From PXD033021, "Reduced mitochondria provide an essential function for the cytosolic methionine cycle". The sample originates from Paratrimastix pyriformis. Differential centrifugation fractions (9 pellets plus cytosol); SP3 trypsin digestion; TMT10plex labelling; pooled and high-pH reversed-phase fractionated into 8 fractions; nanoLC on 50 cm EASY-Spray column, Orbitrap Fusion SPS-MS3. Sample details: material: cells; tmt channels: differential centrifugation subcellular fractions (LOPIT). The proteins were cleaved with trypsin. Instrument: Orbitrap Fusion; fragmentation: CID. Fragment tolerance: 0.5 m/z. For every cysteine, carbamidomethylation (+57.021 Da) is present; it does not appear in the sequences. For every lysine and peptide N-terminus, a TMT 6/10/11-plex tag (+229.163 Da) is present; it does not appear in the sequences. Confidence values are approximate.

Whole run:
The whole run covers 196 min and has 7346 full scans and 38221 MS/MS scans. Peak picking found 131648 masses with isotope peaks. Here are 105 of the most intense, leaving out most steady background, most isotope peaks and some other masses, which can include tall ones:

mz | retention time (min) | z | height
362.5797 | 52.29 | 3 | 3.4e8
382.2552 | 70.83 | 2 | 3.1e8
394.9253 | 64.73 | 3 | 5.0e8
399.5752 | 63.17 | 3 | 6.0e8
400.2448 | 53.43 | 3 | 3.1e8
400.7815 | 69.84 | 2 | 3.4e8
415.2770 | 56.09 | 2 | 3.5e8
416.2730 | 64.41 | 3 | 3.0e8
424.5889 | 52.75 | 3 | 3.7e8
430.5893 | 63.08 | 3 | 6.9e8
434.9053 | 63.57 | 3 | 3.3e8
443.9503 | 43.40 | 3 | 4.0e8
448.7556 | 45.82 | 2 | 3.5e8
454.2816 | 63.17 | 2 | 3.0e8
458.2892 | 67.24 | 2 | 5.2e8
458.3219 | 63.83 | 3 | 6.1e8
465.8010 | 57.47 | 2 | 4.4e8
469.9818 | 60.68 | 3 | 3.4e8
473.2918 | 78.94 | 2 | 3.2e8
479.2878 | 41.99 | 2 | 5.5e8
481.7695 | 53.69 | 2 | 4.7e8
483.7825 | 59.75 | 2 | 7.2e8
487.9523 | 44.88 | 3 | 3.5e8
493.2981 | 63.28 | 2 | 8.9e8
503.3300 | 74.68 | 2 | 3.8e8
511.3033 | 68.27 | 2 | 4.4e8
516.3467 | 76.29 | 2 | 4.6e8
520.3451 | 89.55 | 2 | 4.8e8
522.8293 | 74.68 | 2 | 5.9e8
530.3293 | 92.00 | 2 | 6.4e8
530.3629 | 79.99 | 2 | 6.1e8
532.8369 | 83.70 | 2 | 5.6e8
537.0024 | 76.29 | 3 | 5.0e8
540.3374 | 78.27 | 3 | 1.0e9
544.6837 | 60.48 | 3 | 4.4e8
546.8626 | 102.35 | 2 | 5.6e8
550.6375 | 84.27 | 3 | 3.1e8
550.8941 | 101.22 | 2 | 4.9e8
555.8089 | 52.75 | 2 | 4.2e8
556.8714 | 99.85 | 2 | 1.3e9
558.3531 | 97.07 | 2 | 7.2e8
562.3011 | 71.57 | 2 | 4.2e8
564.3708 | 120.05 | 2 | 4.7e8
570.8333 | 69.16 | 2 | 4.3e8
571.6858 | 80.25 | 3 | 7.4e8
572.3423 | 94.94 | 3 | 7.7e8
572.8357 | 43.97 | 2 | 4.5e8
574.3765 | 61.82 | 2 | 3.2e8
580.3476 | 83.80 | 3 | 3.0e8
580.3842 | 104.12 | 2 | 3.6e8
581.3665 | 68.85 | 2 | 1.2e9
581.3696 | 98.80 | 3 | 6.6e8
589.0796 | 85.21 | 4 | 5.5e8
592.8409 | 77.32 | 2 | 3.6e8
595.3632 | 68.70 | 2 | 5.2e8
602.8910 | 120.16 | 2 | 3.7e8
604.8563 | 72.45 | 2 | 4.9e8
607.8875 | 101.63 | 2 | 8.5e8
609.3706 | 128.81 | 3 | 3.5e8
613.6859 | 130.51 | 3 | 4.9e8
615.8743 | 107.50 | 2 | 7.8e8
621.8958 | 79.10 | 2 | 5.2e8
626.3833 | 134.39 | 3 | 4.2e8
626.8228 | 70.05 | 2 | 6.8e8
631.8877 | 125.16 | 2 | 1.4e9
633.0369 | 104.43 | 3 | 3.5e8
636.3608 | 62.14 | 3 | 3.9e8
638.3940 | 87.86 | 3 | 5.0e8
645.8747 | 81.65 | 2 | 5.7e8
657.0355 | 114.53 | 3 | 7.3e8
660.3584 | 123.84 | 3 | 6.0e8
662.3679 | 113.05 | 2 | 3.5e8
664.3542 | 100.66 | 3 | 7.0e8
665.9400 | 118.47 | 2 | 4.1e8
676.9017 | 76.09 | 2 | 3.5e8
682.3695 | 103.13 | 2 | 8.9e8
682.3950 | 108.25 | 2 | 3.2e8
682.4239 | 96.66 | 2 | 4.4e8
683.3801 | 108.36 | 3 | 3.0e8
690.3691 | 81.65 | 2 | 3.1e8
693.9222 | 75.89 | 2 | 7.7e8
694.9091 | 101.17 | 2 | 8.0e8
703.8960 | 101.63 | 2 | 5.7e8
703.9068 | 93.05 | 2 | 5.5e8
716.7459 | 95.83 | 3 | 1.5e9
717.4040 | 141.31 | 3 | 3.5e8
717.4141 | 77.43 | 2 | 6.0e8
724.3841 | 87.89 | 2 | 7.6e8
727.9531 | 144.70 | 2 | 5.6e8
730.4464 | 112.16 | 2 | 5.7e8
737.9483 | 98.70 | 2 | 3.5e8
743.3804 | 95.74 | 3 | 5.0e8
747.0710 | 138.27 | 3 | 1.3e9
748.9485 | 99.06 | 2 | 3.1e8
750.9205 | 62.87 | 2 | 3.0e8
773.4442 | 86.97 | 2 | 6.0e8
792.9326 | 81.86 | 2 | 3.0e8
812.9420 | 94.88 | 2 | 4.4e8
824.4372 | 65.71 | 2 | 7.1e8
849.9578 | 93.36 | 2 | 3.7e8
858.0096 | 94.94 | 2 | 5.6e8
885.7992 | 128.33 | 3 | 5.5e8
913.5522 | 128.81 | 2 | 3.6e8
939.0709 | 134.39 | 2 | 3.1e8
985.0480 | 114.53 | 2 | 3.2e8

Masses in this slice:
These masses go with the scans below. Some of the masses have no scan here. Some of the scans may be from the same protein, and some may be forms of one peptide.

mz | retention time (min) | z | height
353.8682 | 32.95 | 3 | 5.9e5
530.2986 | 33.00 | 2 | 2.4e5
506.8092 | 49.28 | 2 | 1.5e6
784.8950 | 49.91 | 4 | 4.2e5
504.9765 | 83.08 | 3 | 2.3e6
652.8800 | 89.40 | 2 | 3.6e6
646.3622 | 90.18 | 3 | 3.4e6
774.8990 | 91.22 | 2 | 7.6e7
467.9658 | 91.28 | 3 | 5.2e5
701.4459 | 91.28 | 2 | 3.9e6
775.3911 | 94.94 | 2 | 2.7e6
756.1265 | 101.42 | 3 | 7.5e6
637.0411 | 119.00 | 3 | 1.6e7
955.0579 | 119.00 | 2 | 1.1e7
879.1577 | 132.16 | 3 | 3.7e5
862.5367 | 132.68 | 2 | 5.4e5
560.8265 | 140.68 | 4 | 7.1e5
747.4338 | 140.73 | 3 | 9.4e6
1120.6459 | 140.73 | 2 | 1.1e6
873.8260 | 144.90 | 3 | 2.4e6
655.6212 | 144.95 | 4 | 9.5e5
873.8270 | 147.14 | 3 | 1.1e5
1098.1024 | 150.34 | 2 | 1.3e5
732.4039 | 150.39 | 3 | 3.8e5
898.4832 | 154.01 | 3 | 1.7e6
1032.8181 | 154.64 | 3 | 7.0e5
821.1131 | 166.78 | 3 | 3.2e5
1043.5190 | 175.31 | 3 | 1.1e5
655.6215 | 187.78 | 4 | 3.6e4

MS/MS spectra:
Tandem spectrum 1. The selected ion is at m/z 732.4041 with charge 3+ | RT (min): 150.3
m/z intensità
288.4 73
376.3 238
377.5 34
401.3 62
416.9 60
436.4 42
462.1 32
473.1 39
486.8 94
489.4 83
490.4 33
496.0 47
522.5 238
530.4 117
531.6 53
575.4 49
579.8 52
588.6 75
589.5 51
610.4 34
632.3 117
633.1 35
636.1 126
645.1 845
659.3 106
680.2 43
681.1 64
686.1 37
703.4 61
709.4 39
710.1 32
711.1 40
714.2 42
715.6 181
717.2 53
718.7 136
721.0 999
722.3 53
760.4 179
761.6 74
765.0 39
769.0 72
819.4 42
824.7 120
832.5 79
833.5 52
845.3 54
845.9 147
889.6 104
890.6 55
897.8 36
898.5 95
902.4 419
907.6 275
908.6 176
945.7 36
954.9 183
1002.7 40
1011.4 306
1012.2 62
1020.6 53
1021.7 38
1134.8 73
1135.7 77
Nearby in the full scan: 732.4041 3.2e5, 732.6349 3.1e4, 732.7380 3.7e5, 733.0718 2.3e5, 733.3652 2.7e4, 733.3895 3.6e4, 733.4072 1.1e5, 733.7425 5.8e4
Assignments: y3 (401.3) | b9-18^2 (522.5) | y4 (530.4) | b3 (575.4) | b4 (632.3) | b11-18^2 (636.1) | b11^2 (645.1) | y5 (659.3) | b12^2 (718.7) | y6 (760.4) | y6+i (761.6) | b13^2 (769.0) | b14-18^2 (824.7) | b6 (832.5) | y7 (907.6) | y7+i (908.6) | b16^2 (954.9) | b17^2 (1011.4) | y8 (1020.6) | y8+i (1021.7) | y9 (1134.8)
Rank 1: TMIGVTGTANLFTEEILR - 99%
Protein: Malic enzyme (PAPYR_8487, A0ABQ8UD51)

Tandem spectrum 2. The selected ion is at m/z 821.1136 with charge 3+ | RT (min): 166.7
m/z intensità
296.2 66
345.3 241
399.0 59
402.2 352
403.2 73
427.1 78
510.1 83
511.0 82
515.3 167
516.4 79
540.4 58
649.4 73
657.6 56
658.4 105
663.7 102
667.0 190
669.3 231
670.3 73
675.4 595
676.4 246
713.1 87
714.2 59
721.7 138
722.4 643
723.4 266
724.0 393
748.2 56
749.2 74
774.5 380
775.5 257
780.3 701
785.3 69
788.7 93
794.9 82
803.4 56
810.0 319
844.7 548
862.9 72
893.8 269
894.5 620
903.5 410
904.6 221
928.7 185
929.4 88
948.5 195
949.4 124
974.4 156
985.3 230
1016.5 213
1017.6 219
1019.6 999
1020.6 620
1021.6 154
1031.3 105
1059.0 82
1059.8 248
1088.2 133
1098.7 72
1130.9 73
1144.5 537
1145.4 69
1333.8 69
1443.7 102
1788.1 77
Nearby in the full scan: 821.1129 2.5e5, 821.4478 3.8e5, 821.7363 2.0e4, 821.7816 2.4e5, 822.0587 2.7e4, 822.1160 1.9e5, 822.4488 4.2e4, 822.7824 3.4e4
Assignments: y3 (345.3) | y4 (402.2) | y4+i (403.2) | y5 (515.3) | b10^2 (667.0) | y6 (675.4) | y6+i (676.4) | y13^2 (721.7) | y7 (774.5) | b12^2 (780.3) | b13^2 (844.7) | b14^2 (894.5) | y8 (903.5) | y8+i (904.6) | b6 (948.5) | b6+i (949.4) | b15^2 (974.4) | y9 (1016.5) | b7 (1019.6) | b7+i (1020.6) | b17^2 (1059.0) | b8-18 (1098.7) | b19^2 (1144.5)
Rank 1: FIEESLAPSELLEVCLGGIR - 99%
Protein: La-related protein 1 (PAPYR_2051, A0ABQ8UXJ6)

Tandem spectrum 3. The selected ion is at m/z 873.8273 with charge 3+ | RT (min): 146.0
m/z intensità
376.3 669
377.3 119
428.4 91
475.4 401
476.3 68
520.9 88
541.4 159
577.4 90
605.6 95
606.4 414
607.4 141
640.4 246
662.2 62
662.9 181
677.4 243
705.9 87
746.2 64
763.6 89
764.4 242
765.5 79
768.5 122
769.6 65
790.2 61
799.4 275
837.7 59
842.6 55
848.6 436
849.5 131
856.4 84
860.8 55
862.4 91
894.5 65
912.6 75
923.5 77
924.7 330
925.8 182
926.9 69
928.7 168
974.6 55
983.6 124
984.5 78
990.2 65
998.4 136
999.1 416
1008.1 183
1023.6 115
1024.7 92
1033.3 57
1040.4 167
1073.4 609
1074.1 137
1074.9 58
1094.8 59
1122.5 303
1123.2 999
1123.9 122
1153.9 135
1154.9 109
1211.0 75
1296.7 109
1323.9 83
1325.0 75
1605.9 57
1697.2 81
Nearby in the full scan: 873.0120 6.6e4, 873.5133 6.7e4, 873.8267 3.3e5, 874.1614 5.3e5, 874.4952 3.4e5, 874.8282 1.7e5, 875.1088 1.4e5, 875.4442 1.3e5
Assignments: y1 (376.3) | y1+i (377.3) | b2 (428.4) | y2 (475.4) | y2+i (476.3) | b10^2 (520.9) | b3 (541.4) | b11^2 (577.4) | y9^2 or b12^2 (605.6) | y3 (606.4) | y3+i (607.4) | b4 (640.4) | b13^2 (662.9) | y4 (677.4) | b15^2 (763.6) | y5 (764.4) | y5+i (765.5) | b6 (768.5) | b6+i (769.6) | b16^2 (799.4) | b17^2 (848.6) | b8-18 (894.5) | b8 (912.6) | y6 (924.7) | y6+i (925.8) | b18^2 (928.7) | b9 (983.6) | b9+i (984.5) | y7 (1023.6) | y7+i (1024.7) | y20^2 (1040.4) | b21^2 (1073.4) | y8 (1094.8) | b22^2 (1122.5) | b11 (1153.9) | b11+i (1154.9) | y10 (1296.7) | b13 (1323.9) | b13+i (1325.0)
Rank 1: VVIVGAGSAGLGISDAVCSAMVK - 99%
Protein: Malic enzyme (PAPYR_8487, A0ABQ8UD51)

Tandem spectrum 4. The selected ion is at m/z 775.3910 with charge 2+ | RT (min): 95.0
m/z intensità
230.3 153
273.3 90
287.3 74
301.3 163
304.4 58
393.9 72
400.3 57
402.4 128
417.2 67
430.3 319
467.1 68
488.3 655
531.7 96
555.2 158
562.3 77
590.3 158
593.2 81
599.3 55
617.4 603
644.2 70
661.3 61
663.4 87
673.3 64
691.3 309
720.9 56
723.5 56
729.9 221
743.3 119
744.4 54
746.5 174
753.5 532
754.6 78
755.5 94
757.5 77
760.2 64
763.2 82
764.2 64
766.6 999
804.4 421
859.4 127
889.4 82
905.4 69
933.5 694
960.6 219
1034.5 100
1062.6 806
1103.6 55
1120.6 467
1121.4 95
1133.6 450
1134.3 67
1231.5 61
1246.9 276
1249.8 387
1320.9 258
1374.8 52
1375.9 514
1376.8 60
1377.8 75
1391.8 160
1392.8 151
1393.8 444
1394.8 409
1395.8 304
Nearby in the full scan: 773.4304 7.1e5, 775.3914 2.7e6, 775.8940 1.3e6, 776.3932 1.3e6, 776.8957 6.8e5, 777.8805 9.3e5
Assignments: a1 (273.3) | y2-17 (287.3) | b1 (301.3) | y2 (304.4) | y3-17 (400.3) | a2 (402.4) | y3 (417.2) | b2 (430.3) | y4 (488.3) | a3 (562.3) | b3 (590.3) | y5-18 (599.3) | y5 (617.4) | a4 (663.4) | b4-18 (673.3) | b4 (691.3) | y6 (746.5) | parent-18^2 (766.6) | b5 (804.4) | y7 (859.4) | a6 (905.4) | b6 (933.5) | y8 (960.6) | a7 (1034.5) | b7 (1062.6) | y9-17 (1103.6) | y9 (1120.6) | b8 (1133.6) | y10-18 (1231.5) | y10 (1249.8) | b10 (1375.9) | b10+i (1376.8)
Rank 1: AECTLEQ(+0.98)ALER - 99%
Protein: Malic enzyme (PAPYR_8487, A0ABQ8UD51)

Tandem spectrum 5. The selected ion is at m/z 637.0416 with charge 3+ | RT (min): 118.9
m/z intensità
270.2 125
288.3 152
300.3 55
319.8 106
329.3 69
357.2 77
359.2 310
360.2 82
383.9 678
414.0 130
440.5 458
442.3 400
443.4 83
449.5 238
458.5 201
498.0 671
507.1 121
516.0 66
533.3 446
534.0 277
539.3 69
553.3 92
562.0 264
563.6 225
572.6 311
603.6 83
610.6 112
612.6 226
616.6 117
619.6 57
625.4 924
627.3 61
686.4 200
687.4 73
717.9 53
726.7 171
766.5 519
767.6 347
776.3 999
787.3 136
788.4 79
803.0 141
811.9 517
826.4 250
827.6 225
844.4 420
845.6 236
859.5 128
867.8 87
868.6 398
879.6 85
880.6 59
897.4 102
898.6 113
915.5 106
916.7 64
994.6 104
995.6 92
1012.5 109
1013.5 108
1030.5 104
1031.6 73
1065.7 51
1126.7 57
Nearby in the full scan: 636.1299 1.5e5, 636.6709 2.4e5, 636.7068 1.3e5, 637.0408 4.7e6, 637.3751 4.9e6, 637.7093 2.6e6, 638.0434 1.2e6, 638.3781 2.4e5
Assignments: y2-18 or b3^2 (270.2) | y2 (288.3) | b4^2 (319.8) | b1 (329.3) | y3 (359.2) | y3+i (360.2) | b5^2 (383.9) | b2 (442.3) | b2+i (443.4) | y9^2 (458.5) | y10^2 (516.0) | b8^2 (533.3) | b3 (539.3) | b9^2 (562.0) | y11^2 (572.6) | b10-18^2 (603.6) | b10^2 (612.6) | y12-18^2 (627.3) | y6 (686.4) | y6+i (687.4) | b12^2 (726.7) | b5 (766.5) | b13^2 (776.3) | y7 (787.3) | y7+i (788.4) | b14^2 (811.9) | y8-18 (826.4) | y8 (844.4) | y8+i (845.6) | b6 (879.6) | b6+i (880.6) | y9-18 (897.4) | y9 (915.5) | b7 (994.6) | y10-18 (1012.5) | y10 (1030.5) | y10+i (1031.6) | b8 (1065.7)
Rank 1: VLPVQIDAGTNNVALR - 99%
Protein: Malic enzyme (PAPYR_8487, A0ABQ8UD51)

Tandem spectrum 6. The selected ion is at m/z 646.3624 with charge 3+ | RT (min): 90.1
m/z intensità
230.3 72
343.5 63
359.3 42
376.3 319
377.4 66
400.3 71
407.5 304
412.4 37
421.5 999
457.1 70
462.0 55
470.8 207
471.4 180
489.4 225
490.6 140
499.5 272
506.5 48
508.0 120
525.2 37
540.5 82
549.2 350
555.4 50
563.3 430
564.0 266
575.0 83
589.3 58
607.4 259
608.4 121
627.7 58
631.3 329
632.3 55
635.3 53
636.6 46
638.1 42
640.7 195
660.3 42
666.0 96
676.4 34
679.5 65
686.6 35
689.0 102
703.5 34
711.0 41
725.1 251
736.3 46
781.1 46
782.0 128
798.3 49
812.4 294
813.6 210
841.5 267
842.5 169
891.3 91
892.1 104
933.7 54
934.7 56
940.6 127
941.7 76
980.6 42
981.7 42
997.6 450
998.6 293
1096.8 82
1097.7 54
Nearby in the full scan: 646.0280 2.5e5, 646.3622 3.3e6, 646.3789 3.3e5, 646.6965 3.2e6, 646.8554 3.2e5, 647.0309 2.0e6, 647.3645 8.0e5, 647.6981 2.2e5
Assignments: y1-17 (359.3) | y1 (376.3) | y1+i (377.4) | b5^2 (421.5) | b6^2 or y5^2 (470.8) | y2 (489.4) | y6^2 or b7^2 (499.5) | b2 (506.5) | y7^2 (549.2) | b8^2 (563.3) | b3-18 (589.3) | b3 (607.4) | b3+i (608.4) | parent-18^3 (640.7) | y9^2 (666.0) | b10^2 (725.1) | y4 (812.4) | b5 (841.5) | b5+i (842.5) | b6 or y5 (940.6) | y6 or b7 (997.6) | y7 (1096.8) | y7+i (1097.7)
Rank 1: IYTPHVGQYCLK - 99%
Protein: Malic enzyme (PAPYR_8487, A0ABQ8UD51)

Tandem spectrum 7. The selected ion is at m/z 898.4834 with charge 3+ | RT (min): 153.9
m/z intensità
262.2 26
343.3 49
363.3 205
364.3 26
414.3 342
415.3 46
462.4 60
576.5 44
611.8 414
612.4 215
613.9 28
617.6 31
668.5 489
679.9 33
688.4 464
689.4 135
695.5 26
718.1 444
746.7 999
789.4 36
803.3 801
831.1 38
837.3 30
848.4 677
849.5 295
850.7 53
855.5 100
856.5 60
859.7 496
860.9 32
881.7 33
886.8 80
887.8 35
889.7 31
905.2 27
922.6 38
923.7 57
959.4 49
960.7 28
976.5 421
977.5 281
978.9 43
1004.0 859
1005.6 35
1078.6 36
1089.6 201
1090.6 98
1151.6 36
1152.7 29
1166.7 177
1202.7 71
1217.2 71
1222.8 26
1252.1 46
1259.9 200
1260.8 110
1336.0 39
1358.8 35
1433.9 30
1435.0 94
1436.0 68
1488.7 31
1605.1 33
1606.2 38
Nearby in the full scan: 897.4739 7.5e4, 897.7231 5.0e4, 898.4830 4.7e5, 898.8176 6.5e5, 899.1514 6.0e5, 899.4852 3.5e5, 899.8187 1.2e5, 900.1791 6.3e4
Assignments: y2 (262.2) | b1 (343.3) | y3 (363.3) | y3+i (364.3) | b2 (414.3) | b2+i (415.3) | y4 (462.4) | b11^2 (668.5) | y12^2 (679.9) | y6 (688.4) | y6+i (689.4) | b5 (695.5) | b12^2 (718.1) | b13^2 (746.7) | b14^2 (803.3) | y7 (848.4) | y7+i (849.5) | b6 (855.5) | b6+i (856.5) | b15^2 (859.7) | b16^2 (923.7) | y8 (976.5) | y8+i (977.5) | b17^2 (1004.0) | b8-18 (1005.6) | y9 (1089.6) | y9+i (1090.6) | b9 (1151.6) | b9+i (1152.7) | y10 (1202.7) | b10 (1222.8) | y11 or b22^2 (1259.9) | y12 (1358.8) | b12 (1435.0) | b12+i (1436.0) | b14 (1605.1) | b14+i (1606.2)
Rank 1: LAPPSCPAQALVGLLQCPEVTSR - 99%
Protein: Protein kinase domain-containing protein (PAPYR_10027, A0ABQ8U6Y4)

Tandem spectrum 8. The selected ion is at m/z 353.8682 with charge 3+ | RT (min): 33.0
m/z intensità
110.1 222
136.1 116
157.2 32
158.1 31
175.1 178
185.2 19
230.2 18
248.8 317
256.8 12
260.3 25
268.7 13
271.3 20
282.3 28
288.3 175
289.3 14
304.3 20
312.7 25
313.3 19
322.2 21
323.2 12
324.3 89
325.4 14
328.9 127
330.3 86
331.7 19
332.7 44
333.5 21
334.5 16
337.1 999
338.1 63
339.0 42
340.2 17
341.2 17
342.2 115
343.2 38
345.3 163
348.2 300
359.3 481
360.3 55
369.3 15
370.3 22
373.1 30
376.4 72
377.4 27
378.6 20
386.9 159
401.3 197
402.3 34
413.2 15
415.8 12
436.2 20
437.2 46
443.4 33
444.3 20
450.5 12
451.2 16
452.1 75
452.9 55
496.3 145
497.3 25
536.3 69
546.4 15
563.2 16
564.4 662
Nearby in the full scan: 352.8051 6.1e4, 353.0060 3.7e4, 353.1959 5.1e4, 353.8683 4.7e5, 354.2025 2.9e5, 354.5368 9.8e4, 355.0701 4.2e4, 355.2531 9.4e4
Assignments: immonium H (110.1) | immonium Y (136.1) | y1-18 (157.2) | y1 (175.1) | y4^2 (248.8) | y2 (288.3) | y5^2 (330.3) | y3-17 or b4-18^2 (342.2) | parent-18^3 (348.2) | y3 (359.3) | y3+i (360.3) | b5^2 (386.9) | b2 (401.3) | b2+i (402.3) | b6^2 (443.4) | y4 (496.3) | y4+i (497.3) | b3 (564.4)
Rank 1: GNYHALR - 99%
Protein: La-related protein 1 (PAPYR_2051, A0ABQ8UXJ6)

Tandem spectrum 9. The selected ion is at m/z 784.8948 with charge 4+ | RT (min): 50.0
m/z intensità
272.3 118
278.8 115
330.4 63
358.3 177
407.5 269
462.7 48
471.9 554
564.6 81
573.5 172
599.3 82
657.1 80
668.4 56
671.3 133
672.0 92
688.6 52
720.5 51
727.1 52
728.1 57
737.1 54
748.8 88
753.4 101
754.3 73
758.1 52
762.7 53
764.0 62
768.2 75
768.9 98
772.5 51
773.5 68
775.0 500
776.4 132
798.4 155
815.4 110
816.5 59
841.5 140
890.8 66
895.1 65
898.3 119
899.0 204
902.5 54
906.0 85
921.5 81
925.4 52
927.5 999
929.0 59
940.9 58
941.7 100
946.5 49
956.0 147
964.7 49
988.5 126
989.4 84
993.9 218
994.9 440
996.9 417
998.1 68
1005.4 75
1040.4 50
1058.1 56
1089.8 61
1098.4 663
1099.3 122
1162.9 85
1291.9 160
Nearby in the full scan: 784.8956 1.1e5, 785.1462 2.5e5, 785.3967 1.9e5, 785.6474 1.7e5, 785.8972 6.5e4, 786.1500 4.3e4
Assignments: y2 (272.3) | y4^2 (278.8) | a1 (330.4) | b1 (358.3) | y7^2 (407.5) | y8^2 (471.9) | b9^2 (573.5) | b4 (599.3) | b11^2 (671.3) | b13^2 (748.8) | y22^3 (775.0) | b14^2 or b6-17 (798.4) | b6 (815.4) | b6+i (816.5) | y17^2 (898.3) | b7 (902.5) | y27^3 (927.5) | b26^3 (956.0) | y19^2 (996.9) | b18^2 (1005.4) | b20^2 (1098.4) | b21^2 (1162.9)
Rank 1: QPSGSESSRPVPGVSQAQADEGAEQRPR - 99%
Protein: La-related protein 1 (PAPYR_2051, A0ABQ8UXJ6)

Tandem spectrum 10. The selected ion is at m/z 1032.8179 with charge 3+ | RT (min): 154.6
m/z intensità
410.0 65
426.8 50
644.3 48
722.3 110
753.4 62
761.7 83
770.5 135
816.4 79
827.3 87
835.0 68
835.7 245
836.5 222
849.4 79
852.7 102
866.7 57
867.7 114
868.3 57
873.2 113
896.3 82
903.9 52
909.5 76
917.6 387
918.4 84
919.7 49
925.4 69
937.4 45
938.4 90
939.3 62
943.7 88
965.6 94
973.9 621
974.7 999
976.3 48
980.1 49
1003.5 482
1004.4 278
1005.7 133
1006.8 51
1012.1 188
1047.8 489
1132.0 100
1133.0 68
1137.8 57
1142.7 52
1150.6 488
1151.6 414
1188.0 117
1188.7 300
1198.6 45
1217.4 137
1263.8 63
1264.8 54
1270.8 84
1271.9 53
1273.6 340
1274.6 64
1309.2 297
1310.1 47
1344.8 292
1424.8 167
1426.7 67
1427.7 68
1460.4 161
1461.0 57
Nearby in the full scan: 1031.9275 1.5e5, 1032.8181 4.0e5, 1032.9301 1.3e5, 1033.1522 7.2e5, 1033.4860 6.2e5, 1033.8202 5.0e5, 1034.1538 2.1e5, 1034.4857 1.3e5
Assignments: y3 (410.0) | b6^2 (426.8) | y7 (722.3) | b5 (753.4) | b12^2 (770.5) | b7 (909.5) | b14^2 (917.6) | b15^2 (973.9) | y10 (1003.5) | y10+i (1004.4) | b16^2 (1047.8) | b18^2 (1132.0) | y11 (1150.6) | b19^2 (1188.0) | y12 (1263.8) | y12+i (1264.8) | b21^2 (1273.6) | y13 (1426.7) | y13+i (1427.7)
Rank 1: DGHTLVGNQCNNMYIFPALGLAACAC - 99%
Protein: Malic enzyme (PAPYR_8487, A0ABQ8UD51)

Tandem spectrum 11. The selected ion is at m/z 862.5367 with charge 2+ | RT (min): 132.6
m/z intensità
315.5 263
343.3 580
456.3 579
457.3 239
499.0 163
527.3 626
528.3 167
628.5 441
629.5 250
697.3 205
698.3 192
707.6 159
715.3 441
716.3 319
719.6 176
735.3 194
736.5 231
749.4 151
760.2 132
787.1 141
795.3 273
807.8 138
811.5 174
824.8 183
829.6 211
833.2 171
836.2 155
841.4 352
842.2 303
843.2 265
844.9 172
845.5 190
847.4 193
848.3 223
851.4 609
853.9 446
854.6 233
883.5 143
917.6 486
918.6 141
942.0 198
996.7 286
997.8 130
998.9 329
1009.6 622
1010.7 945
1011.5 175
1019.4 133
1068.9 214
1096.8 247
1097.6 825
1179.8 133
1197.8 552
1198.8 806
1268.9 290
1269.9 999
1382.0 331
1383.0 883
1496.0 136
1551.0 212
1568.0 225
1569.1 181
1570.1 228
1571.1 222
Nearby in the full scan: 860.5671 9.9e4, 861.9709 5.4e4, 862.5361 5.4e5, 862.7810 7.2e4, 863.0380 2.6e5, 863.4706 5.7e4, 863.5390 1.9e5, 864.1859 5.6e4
Assignments: a1 (315.5) | b1 (343.3) | b2 (456.3) | b2+i (457.3) | b3 (527.3) | b3+i (528.3) | b4 (628.5) | b5 (715.3) | y7 (841.4) | parent-18^2 (853.9) | b7 (883.5) | b8 (996.7) | b8+i (997.8) | y9 (1009.6) | y10 (1096.8) | y11-18 (1179.8) | y11 (1197.8) | y12 (1268.9) | y13 (1382.0)
Rank 1: LLATSPALAQQLLR - 99%
Protein: Protein kinase domain-containing protein (PAPYR_10027, A0ABQ8U6Y4)

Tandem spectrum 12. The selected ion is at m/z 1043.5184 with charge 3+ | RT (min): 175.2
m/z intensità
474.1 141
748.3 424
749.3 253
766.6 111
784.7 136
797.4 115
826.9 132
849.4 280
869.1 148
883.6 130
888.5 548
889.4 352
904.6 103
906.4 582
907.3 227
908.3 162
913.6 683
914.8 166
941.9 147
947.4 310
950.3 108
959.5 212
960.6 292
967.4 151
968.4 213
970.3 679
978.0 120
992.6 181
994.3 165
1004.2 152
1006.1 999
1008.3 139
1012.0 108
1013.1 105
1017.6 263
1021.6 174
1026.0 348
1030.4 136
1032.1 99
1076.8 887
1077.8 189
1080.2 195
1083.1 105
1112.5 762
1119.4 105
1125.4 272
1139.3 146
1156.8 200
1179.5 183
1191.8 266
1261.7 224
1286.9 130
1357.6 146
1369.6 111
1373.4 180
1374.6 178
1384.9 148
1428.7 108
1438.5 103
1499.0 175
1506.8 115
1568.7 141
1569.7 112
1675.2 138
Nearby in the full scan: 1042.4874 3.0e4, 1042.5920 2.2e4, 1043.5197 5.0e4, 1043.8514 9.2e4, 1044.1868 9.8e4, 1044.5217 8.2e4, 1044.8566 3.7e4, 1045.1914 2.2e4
Assignments: b2 (474.1) | y6 (748.3) | y6+i (749.3) | b5 (797.4) | y7 (849.4) | b14-18^2 (904.6) | y8 (906.4) | y8+i (907.3) | b14^2 (913.6) | y9-18 (959.5) | b15^2 (970.3) | y10-18 (1030.4) | b17-18^2 (1032.1) | b18^2 (1076.8) | b19^2 (1112.5) | y11 (1119.4) | b12 (1568.7) | b12+i (1569.7)
Rank 1: DEPPEASQDWLAQELAAAAGTPFDLTR - 90%
Protein: Tyrocidine synthase 3 (PAPYR_13439, A0ABQ8U2L9)

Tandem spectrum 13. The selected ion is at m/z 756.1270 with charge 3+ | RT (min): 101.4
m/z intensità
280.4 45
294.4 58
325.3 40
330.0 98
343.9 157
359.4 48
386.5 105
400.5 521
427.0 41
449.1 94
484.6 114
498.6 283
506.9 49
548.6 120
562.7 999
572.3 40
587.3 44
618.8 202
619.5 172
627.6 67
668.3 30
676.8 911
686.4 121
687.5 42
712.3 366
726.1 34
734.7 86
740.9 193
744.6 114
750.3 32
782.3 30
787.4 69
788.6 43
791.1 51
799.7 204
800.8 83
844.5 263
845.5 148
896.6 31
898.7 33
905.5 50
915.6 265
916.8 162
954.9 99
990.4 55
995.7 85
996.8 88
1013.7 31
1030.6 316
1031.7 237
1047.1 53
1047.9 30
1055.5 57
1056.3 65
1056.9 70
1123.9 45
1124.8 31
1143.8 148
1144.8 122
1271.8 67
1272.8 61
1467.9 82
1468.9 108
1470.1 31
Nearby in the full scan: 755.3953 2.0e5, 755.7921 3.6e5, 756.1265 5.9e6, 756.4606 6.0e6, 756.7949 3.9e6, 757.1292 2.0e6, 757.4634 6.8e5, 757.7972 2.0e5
Against scan 5, the neutral mass is about 357.26 Da heavier. The peaks in common include scan 5's y3, y6, y7, y8, y9 and y10. Shifted by that mass, divided by the ion's charge: that scan's b2 to 799.7 (b3 here), b4^2 to 498.6 (b5^2 here), b5 to 1123.9 (b6 here), b5^2 to 562.7 (b6^2 here), b8^2 to 712.3 (b9^2 here).
Assignments: b1^2 (294.4) | b2^2 or y6^2 (343.9) | y3 (359.4) | b3^2 (400.5) | b4^2 (449.1) | b5^2 (498.6) | y10-18^2 (506.9) | b6^2 (562.7) | b7^2 (618.8) | y12-18^2 (627.6) | b8^2 (676.8) | y6 (686.4) | y6+i (687.5) | b9^2 (712.3) | y14^2 (734.7) | b10^2 (740.9) | parent-18^3 (750.3) | y7 (787.4) | y7+i (788.6) | b3 (799.7) | b3+i (800.8) | y8 (844.5) | y8+i (845.5) | y9 (915.6) | y9+i (916.8) | b14^2 (954.9) | b15^2 (990.4) | b5 (995.7) | y10 (1030.6) | y10+i (1031.7) | b6 (1123.9) | b6+i (1124.8) | y11 (1143.8) | y11+i (1144.8) | y12 (1271.8) | y12+i (1272.8) | y14 (1467.9)
Rank 1: KVLPVQIDAGTNNVALR - 99%
Protein: Malic enzyme (PAPYR_8487, A0ABQ8UD51)

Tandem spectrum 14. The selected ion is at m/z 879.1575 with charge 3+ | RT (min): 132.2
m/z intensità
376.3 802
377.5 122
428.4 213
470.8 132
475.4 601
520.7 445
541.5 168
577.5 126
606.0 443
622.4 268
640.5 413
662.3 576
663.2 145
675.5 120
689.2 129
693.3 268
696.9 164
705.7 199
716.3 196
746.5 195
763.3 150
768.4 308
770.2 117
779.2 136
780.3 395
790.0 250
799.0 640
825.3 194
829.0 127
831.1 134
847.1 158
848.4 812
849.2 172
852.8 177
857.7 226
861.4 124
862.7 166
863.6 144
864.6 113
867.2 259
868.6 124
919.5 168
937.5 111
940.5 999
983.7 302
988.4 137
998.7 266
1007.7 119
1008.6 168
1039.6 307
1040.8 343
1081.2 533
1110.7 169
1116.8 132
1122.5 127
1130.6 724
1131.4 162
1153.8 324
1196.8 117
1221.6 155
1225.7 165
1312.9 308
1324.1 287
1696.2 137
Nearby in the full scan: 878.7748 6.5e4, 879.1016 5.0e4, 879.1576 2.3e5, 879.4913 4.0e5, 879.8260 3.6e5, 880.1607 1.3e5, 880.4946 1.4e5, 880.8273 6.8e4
Relative to scan 3, the neutral mass is about 15.99 Da heavier. Recurring here: scan 3's b4, b6, b9, b11, b11^2, b17^2, y1 and y2. Moved by the same mass, divided by the ion's charge: scan 3's b21^2 to 1081.2, b22^2 to 1130.6, y3 to 622.4, y5 to 780.3, y6 to 940.5.
Assignments: y1 (376.3) | y1+i (377.5) | b2 (428.4) | y6^2 (470.8) | y2 (475.4) | b3 (541.5) | b11^2 (577.5) | b12^2 (606.0) | y3 (622.4) | b4 (640.5) | b13^2 (662.3) | y4-18 (675.5) | b6 (768.4) | y5 (780.3) | b17^2 (848.4) | y15^2 (862.7) | y6 (940.5) | b9 (983.7) | y19^2 or b20-18^2 (998.7) | b20^2 (1007.7) | y7 (1039.6) | b10 (1040.8) | b21^2 (1081.2) | y8 (1110.7) | b22^2 (1130.6) | b11 (1153.8) | y9 (1225.7) | y10 (1312.9) | b17 (1696.2)
Rank 1: VVIVGAGSAGLGISDAVCSAM(+15.99)VK - 99%
Protein: Malic enzyme (PAPYR_8487, A0ABQ8UD51)

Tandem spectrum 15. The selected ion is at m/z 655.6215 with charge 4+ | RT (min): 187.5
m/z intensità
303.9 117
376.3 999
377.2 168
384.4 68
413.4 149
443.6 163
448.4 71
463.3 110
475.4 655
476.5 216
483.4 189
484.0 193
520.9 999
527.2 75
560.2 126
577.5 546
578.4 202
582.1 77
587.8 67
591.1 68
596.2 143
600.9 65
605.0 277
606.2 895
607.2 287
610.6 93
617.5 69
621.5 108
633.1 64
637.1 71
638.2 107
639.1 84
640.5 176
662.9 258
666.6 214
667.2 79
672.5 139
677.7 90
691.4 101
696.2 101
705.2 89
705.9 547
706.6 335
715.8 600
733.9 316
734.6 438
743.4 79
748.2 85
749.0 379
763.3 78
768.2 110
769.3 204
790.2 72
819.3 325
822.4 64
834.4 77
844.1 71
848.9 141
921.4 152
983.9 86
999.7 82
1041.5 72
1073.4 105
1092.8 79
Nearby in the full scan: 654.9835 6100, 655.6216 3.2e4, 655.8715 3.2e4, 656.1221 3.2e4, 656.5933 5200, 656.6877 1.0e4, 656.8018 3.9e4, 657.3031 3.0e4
Same neutral mass as scan 3, at another charge, but 41 min later. Recurring here: scan 3's b4, b11^2, b13^2, b17^2, b21^2, y1, y2 and y4.
Assignments: y3^2 (303.9) | y1 (376.3) | y1+i (377.2) | y2 (475.4) | y2+i (476.5) | b11^2 (577.5) | b12^2 (606.2) | b4 (640.5) | b13^2 (662.9) | y4 (677.7) | y12^2 (733.9) | y14^2 (819.3) | b17^2 (848.9) | b21^2 (1073.4)
Rank 1: VVIVGAGSAGLGISDAVCSAMVK - 99%
Protein: Malic enzyme (PAPYR_8487, A0ABQ8UD51)

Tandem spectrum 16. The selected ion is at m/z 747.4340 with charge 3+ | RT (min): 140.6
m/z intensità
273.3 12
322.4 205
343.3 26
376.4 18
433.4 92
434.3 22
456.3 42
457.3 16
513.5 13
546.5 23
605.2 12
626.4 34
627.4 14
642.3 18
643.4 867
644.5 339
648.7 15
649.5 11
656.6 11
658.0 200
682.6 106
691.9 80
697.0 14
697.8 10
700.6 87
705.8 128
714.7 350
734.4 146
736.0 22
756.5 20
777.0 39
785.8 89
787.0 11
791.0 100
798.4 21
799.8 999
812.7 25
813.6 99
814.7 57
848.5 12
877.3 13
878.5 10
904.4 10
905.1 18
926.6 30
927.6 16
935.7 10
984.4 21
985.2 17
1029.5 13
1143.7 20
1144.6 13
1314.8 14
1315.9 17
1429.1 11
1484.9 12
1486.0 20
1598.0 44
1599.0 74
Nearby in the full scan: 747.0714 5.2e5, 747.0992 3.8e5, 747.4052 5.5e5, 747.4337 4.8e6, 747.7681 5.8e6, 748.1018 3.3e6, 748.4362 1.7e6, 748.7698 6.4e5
Assignments: y4^2 (322.4) | b1 (343.3) | y2 (433.4) | y2+i (434.3) | b2 (456.3) | b2+i (457.3) | y3 (546.5) | y4 (643.4) | y4+i (644.5) | b11^2 or y11^2 (658.0) | b12-18^2 or b12-17^2 (705.8) | b12^2 (714.7) | b6 (798.4) | b14^2 (799.8) | y6 (813.6) | y6+i (814.7) | b9 (1143.7) | b9+i (1144.6) | b14 (1598.0)
Rank 1: ILGLGDQGCNGIGIPIGK - 99%
Protein: Malic enzyme (PAPYR_8487, A0ABQ8UD51)

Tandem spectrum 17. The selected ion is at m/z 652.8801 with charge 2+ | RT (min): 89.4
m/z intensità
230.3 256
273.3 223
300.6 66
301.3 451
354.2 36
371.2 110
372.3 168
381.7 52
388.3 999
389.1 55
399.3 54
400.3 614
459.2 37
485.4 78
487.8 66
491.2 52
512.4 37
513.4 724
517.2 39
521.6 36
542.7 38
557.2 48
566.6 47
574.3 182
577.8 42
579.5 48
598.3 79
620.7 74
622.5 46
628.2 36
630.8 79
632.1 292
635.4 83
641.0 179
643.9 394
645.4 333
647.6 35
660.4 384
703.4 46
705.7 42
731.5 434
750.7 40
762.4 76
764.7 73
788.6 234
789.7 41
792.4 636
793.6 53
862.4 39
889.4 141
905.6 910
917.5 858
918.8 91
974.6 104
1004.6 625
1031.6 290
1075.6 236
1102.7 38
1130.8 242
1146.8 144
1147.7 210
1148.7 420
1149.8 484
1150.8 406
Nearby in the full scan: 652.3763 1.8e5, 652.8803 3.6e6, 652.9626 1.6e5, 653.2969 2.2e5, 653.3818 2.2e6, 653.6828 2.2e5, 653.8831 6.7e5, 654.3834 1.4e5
Assignments: a1 (273.3) | b1 (301.3) | y4-17 (371.2) | a2 (372.3) | y4 (388.3) | y4+i (389.1) | b2 (400.3) | a3 (485.4) | b3 (513.4) | y5 (517.2) | y6 (574.3) | parent-18^2 (643.9) | y7 (645.4) | b4 (660.4) | b5 (731.5) | b6 (788.6) | b6+i (789.7) | y8 (792.4) | y8+i (793.6) | y9 (905.6) | b7 (917.5) | b8 (974.6) | y10 (1004.6) | b9 (1031.6) | a10 (1102.7) | b10 (1130.8)
Rank 1: AVLFAGEGGVR - 99%
Protein: Protein kinase domain-containing protein (PAPYR_10027, A0ABQ8U6Y4)

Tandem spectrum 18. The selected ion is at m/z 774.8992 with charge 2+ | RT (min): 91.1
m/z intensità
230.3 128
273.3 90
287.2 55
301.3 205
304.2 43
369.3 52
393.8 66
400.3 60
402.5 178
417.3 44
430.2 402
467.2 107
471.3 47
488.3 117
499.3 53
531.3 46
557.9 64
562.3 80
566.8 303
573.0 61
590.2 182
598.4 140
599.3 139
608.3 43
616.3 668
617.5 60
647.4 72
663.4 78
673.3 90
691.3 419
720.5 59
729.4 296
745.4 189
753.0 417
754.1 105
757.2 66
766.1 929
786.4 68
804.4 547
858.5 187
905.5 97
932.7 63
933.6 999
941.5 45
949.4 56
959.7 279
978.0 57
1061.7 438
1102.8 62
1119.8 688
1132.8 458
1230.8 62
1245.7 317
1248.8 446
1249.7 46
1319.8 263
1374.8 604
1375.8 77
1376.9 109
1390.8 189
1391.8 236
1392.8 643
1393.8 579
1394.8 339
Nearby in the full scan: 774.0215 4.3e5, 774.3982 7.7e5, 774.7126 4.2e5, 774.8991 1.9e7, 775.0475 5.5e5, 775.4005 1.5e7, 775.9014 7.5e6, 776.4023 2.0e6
Relative to scan 4, the neutral mass is about 0.98 Da lighter. The peaks in common include scan 4's b2, b3, b4, b5, b6, y2, y3 and y4.
Assignments: a1 (273.3) | y2-17 (287.2) | b1 (301.3) | y2 (304.2) | y3-17 (400.3) | a2 (402.5) | y3 (417.3) | b2 (430.2) | y4 (488.3) | a3 (562.3) | b3 (590.2) | y5-18 (598.4) | y5 (616.3) | y5+i (617.5) | a4 (663.4) | b4-18 (673.3) | b4 (691.3) | y6 (745.4) | parent-18^2 (766.1) | b5-18 (786.4) | b5 (804.4) | y7 (858.5) | a6 (905.5) | b6 (933.6) | y8-18 (941.5) | y8 (959.7) | b7 (1061.7) | y9 (1119.8) | b8 (1132.8) | y10-18 (1230.8) | b9 (1245.7) | y10 (1248.8) | y10+i (1249.7) | b10 (1374.8) | b10+i (1375.8)
Rank 1: AECTLEQALER - 99%
Protein: Malic enzyme (PAPYR_8487, A0ABQ8UD51)

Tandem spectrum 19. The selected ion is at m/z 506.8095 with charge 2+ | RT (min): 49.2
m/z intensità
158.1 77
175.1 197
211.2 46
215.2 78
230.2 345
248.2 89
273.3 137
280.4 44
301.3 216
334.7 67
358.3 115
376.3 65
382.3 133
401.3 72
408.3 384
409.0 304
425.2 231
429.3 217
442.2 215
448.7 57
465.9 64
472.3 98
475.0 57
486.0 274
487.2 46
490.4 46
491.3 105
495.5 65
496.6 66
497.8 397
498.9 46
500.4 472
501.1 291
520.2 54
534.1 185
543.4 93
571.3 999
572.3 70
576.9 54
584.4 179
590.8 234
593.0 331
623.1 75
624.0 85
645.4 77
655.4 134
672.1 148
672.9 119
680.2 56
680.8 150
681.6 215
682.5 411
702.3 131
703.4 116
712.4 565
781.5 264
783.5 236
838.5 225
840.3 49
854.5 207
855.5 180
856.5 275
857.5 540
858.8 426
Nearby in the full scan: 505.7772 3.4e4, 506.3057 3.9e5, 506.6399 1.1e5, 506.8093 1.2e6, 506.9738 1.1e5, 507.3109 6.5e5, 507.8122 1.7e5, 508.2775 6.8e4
Assignments: y1-17 (158.1) | y1 (175.1) | y2-17 (215.2) | a1 (273.3) | b1 (301.3) | b2 (358.3) | a3 (401.3) | y4-17 (425.2) | b3 (429.3) | y4 (442.2) | a4 (472.3) | parent-18^2 (497.8) | b4 (500.4) | a5 (543.4) | b5 (571.3) | b5+i (572.3) | y6 (584.4) | y7 (655.4) | y8 (712.4) | b7 (781.5) | b8 (838.5)
Rank 1: AGAAAPLGR - 99%
Protein: Protein kinase domain-containing protein (PAPYR_10027, A0ABQ8U6Y4)

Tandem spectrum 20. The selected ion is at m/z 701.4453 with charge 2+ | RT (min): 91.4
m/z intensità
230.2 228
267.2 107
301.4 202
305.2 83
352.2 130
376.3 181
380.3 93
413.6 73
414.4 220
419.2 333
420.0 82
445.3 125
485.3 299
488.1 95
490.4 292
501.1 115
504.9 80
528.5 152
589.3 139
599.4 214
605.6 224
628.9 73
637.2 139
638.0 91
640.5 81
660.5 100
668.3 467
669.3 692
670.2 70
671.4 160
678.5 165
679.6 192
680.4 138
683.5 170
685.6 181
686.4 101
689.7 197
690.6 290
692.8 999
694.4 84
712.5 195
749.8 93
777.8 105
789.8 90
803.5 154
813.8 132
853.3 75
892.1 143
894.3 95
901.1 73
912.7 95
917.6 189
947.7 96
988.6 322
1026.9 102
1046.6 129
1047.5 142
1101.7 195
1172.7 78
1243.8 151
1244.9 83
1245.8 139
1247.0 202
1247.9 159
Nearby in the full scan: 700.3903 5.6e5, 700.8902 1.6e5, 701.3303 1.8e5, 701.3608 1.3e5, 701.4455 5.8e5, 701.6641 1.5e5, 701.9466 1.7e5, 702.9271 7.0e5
Assignments: y1 (376.3) | b2 (414.4) | b3 (485.3) | y2 (490.4) | y3 (589.3) | b4 (599.4) | y4 (690.6) | parent-18^2 (692.8) | b5-18 (694.4) | b5 (712.5) | y5 (803.5) | b7 (912.7) | y6 (917.6) | y7 (988.6) | y8 (1101.7)
Rank 1: ALANLTVNK - 99%
Protein: Protein kinase domain-containing protein (PAPYR_10027, A0ABQ8U6Y4)

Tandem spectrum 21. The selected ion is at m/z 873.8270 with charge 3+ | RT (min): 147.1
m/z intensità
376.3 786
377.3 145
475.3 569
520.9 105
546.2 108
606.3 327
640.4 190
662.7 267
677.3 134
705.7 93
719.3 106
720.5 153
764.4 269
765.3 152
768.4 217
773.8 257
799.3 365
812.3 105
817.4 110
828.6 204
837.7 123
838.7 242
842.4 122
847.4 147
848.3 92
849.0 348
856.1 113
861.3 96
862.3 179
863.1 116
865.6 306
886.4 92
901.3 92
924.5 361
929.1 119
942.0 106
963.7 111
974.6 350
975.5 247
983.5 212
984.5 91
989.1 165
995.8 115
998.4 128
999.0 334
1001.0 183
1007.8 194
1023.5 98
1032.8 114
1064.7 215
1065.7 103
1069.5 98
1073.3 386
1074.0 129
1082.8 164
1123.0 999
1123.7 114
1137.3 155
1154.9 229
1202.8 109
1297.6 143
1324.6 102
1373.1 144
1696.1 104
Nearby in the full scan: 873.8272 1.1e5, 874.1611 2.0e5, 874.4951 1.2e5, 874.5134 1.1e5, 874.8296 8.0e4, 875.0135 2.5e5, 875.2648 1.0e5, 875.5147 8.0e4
Same precursor as scan 3. The peaks in common include scan 3's b22^2, y1, y2, y3, y4, y5, y6 and y7.
Assignments: y1 (376.3) | y1+i (377.3) | y2 (475.3) | b10^2 (520.9) | y3 (606.3) | b4 (640.4) | b13^2 (662.7) | y4 (677.3) | y11^2 or b14^2 (705.7) | y5 (764.4) | y5+i (765.3) | b6 (768.4) | b16^2 (799.3) | y6 (924.5) | b9 (983.5) | b9+i (984.5) | b20^2 (1007.8) | y7 (1023.5) | b21^2 (1073.3) | b22^2 (1123.0)
Rank 1: VVIVGAGSAGLGISDAVCSAMVK - 99%
Protein: Malic enzyme (PAPYR_8487, A0ABQ8UD51)

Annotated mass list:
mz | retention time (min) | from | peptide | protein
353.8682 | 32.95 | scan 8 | GNYHALR | La-related protein 1 (A0ABQ8UXJ6)
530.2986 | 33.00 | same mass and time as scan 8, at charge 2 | GNYHALR | La-related protein 1 (A0ABQ8UXJ6)
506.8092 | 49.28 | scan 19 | AGAAAPLGR | Protein kinase domain-containing protein (A0ABQ8U6Y4)
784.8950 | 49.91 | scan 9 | QPSGSESSRPVPGVSQAQADEGAEQRPR | La-related protein 1 (A0ABQ8UXJ6)
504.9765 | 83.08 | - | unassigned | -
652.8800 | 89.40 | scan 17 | AVLFAGEGGVR | Protein kinase domain-containing protein (A0ABQ8U6Y4)
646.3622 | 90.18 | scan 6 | IYTPHVGQYCLK | Malic enzyme (A0ABQ8UD51)
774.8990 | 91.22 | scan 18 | AECTLEQALER | Malic enzyme (A0ABQ8UD51)
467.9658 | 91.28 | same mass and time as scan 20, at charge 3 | ALANLTVNK | Protein kinase domain-containing protein (A0ABQ8U6Y4)
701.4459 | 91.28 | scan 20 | ALANLTVNK | Protein kinase domain-containing protein (A0ABQ8U6Y4)
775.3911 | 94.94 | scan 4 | AECTLEQ(+0.98)ALER | Malic enzyme (A0ABQ8UD51)
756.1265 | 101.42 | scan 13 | KVLPVQIDAGTNNVALR | Malic enzyme (A0ABQ8UD51)
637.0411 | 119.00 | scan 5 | VLPVQIDAGTNNVALR | Malic enzyme (A0ABQ8UD51)
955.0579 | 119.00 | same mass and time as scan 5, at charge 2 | VLPVQIDAGTNNVALR | Malic enzyme (A0ABQ8UD51)
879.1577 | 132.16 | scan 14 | VVIVGAGSAGLGISDAVCSAM(+15.99)VK | Malic enzyme (A0ABQ8UD51)
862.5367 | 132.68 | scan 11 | LLATSPALAQQLLR | Protein kinase domain-containing protein (A0ABQ8U6Y4)
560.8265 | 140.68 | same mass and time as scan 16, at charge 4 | ILGLGDQGCNGIGIPIGK | Malic enzyme (A0ABQ8UD51)
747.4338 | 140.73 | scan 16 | ILGLGDQGCNGIGIPIGK | Malic enzyme (A0ABQ8UD51)
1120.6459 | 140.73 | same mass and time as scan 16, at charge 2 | ILGLGDQGCNGIGIPIGK | Malic enzyme (A0ABQ8UD51)
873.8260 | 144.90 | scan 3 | VVIVGAGSAGLGISDAVCSAMVK | Malic enzyme (A0ABQ8UD51)
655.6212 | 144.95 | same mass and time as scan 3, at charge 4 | VVIVGAGSAGLGISDAVCSAMVK | Malic enzyme (A0ABQ8UD51)
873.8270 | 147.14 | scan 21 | VVIVGAGSAGLGISDAVCSAMVK | Malic enzyme (A0ABQ8UD51)
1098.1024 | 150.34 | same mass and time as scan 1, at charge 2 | TMIGVTGTANLFTEEILR | Malic enzyme (A0ABQ8UD51)
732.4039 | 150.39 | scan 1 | TMIGVTGTANLFTEEILR | Malic enzyme (A0ABQ8UD51)
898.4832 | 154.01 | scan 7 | LAPPSCPAQALVGLLQCPEVTSR | Protein kinase domain-containing protein (A0ABQ8U6Y4)
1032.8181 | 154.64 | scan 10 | DGHTLVGNQCNNMYIFPALGLAACAC | Malic enzyme (A0ABQ8UD51)
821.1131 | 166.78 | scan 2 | FIEESLAPSELLEVCLGGIR | La-related protein 1 (A0ABQ8UXJ6)
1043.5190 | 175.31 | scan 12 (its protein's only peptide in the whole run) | DEPPEASQDWLAQELAAAAGTPFDLTR | Tyrocidine synthase 3 (A0ABQ8U2L9) (rests on one peptide)
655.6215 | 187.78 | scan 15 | VVIVGAGSAGLGISDAVCSAMVK | Malic enzyme (A0ABQ8UD51)

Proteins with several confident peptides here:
- Scans 1, 3, 4, 5, 6, 10, 13, 14, 15, 16, 18 and 21: 8 peptides of Malic enzyme (PAPYR_8487, A0ABQ8UD51). These scans cover residues 33-44, 88-105, 119-135, 229-251, 309-326, 347-357 and 376-401 of its 487 residues.
- Scans 2, 8 and 9: 3 peptides of La-related protein 1 (PAPYR_2051, A0ABQ8UXJ6). These scans cover residues 140-159, 171-198 and 481-487 of its 1389 residues.
- Scans 7, 11, 17, 19 and 20: 5 peptides of Protein kinase domain-containing protein (PAPYR_10027, A0ABQ8U6Y4). These scans cover residues 329-339, 717-739, 942-950, 1116-1129 and 1429-1437 of its 1685 residues.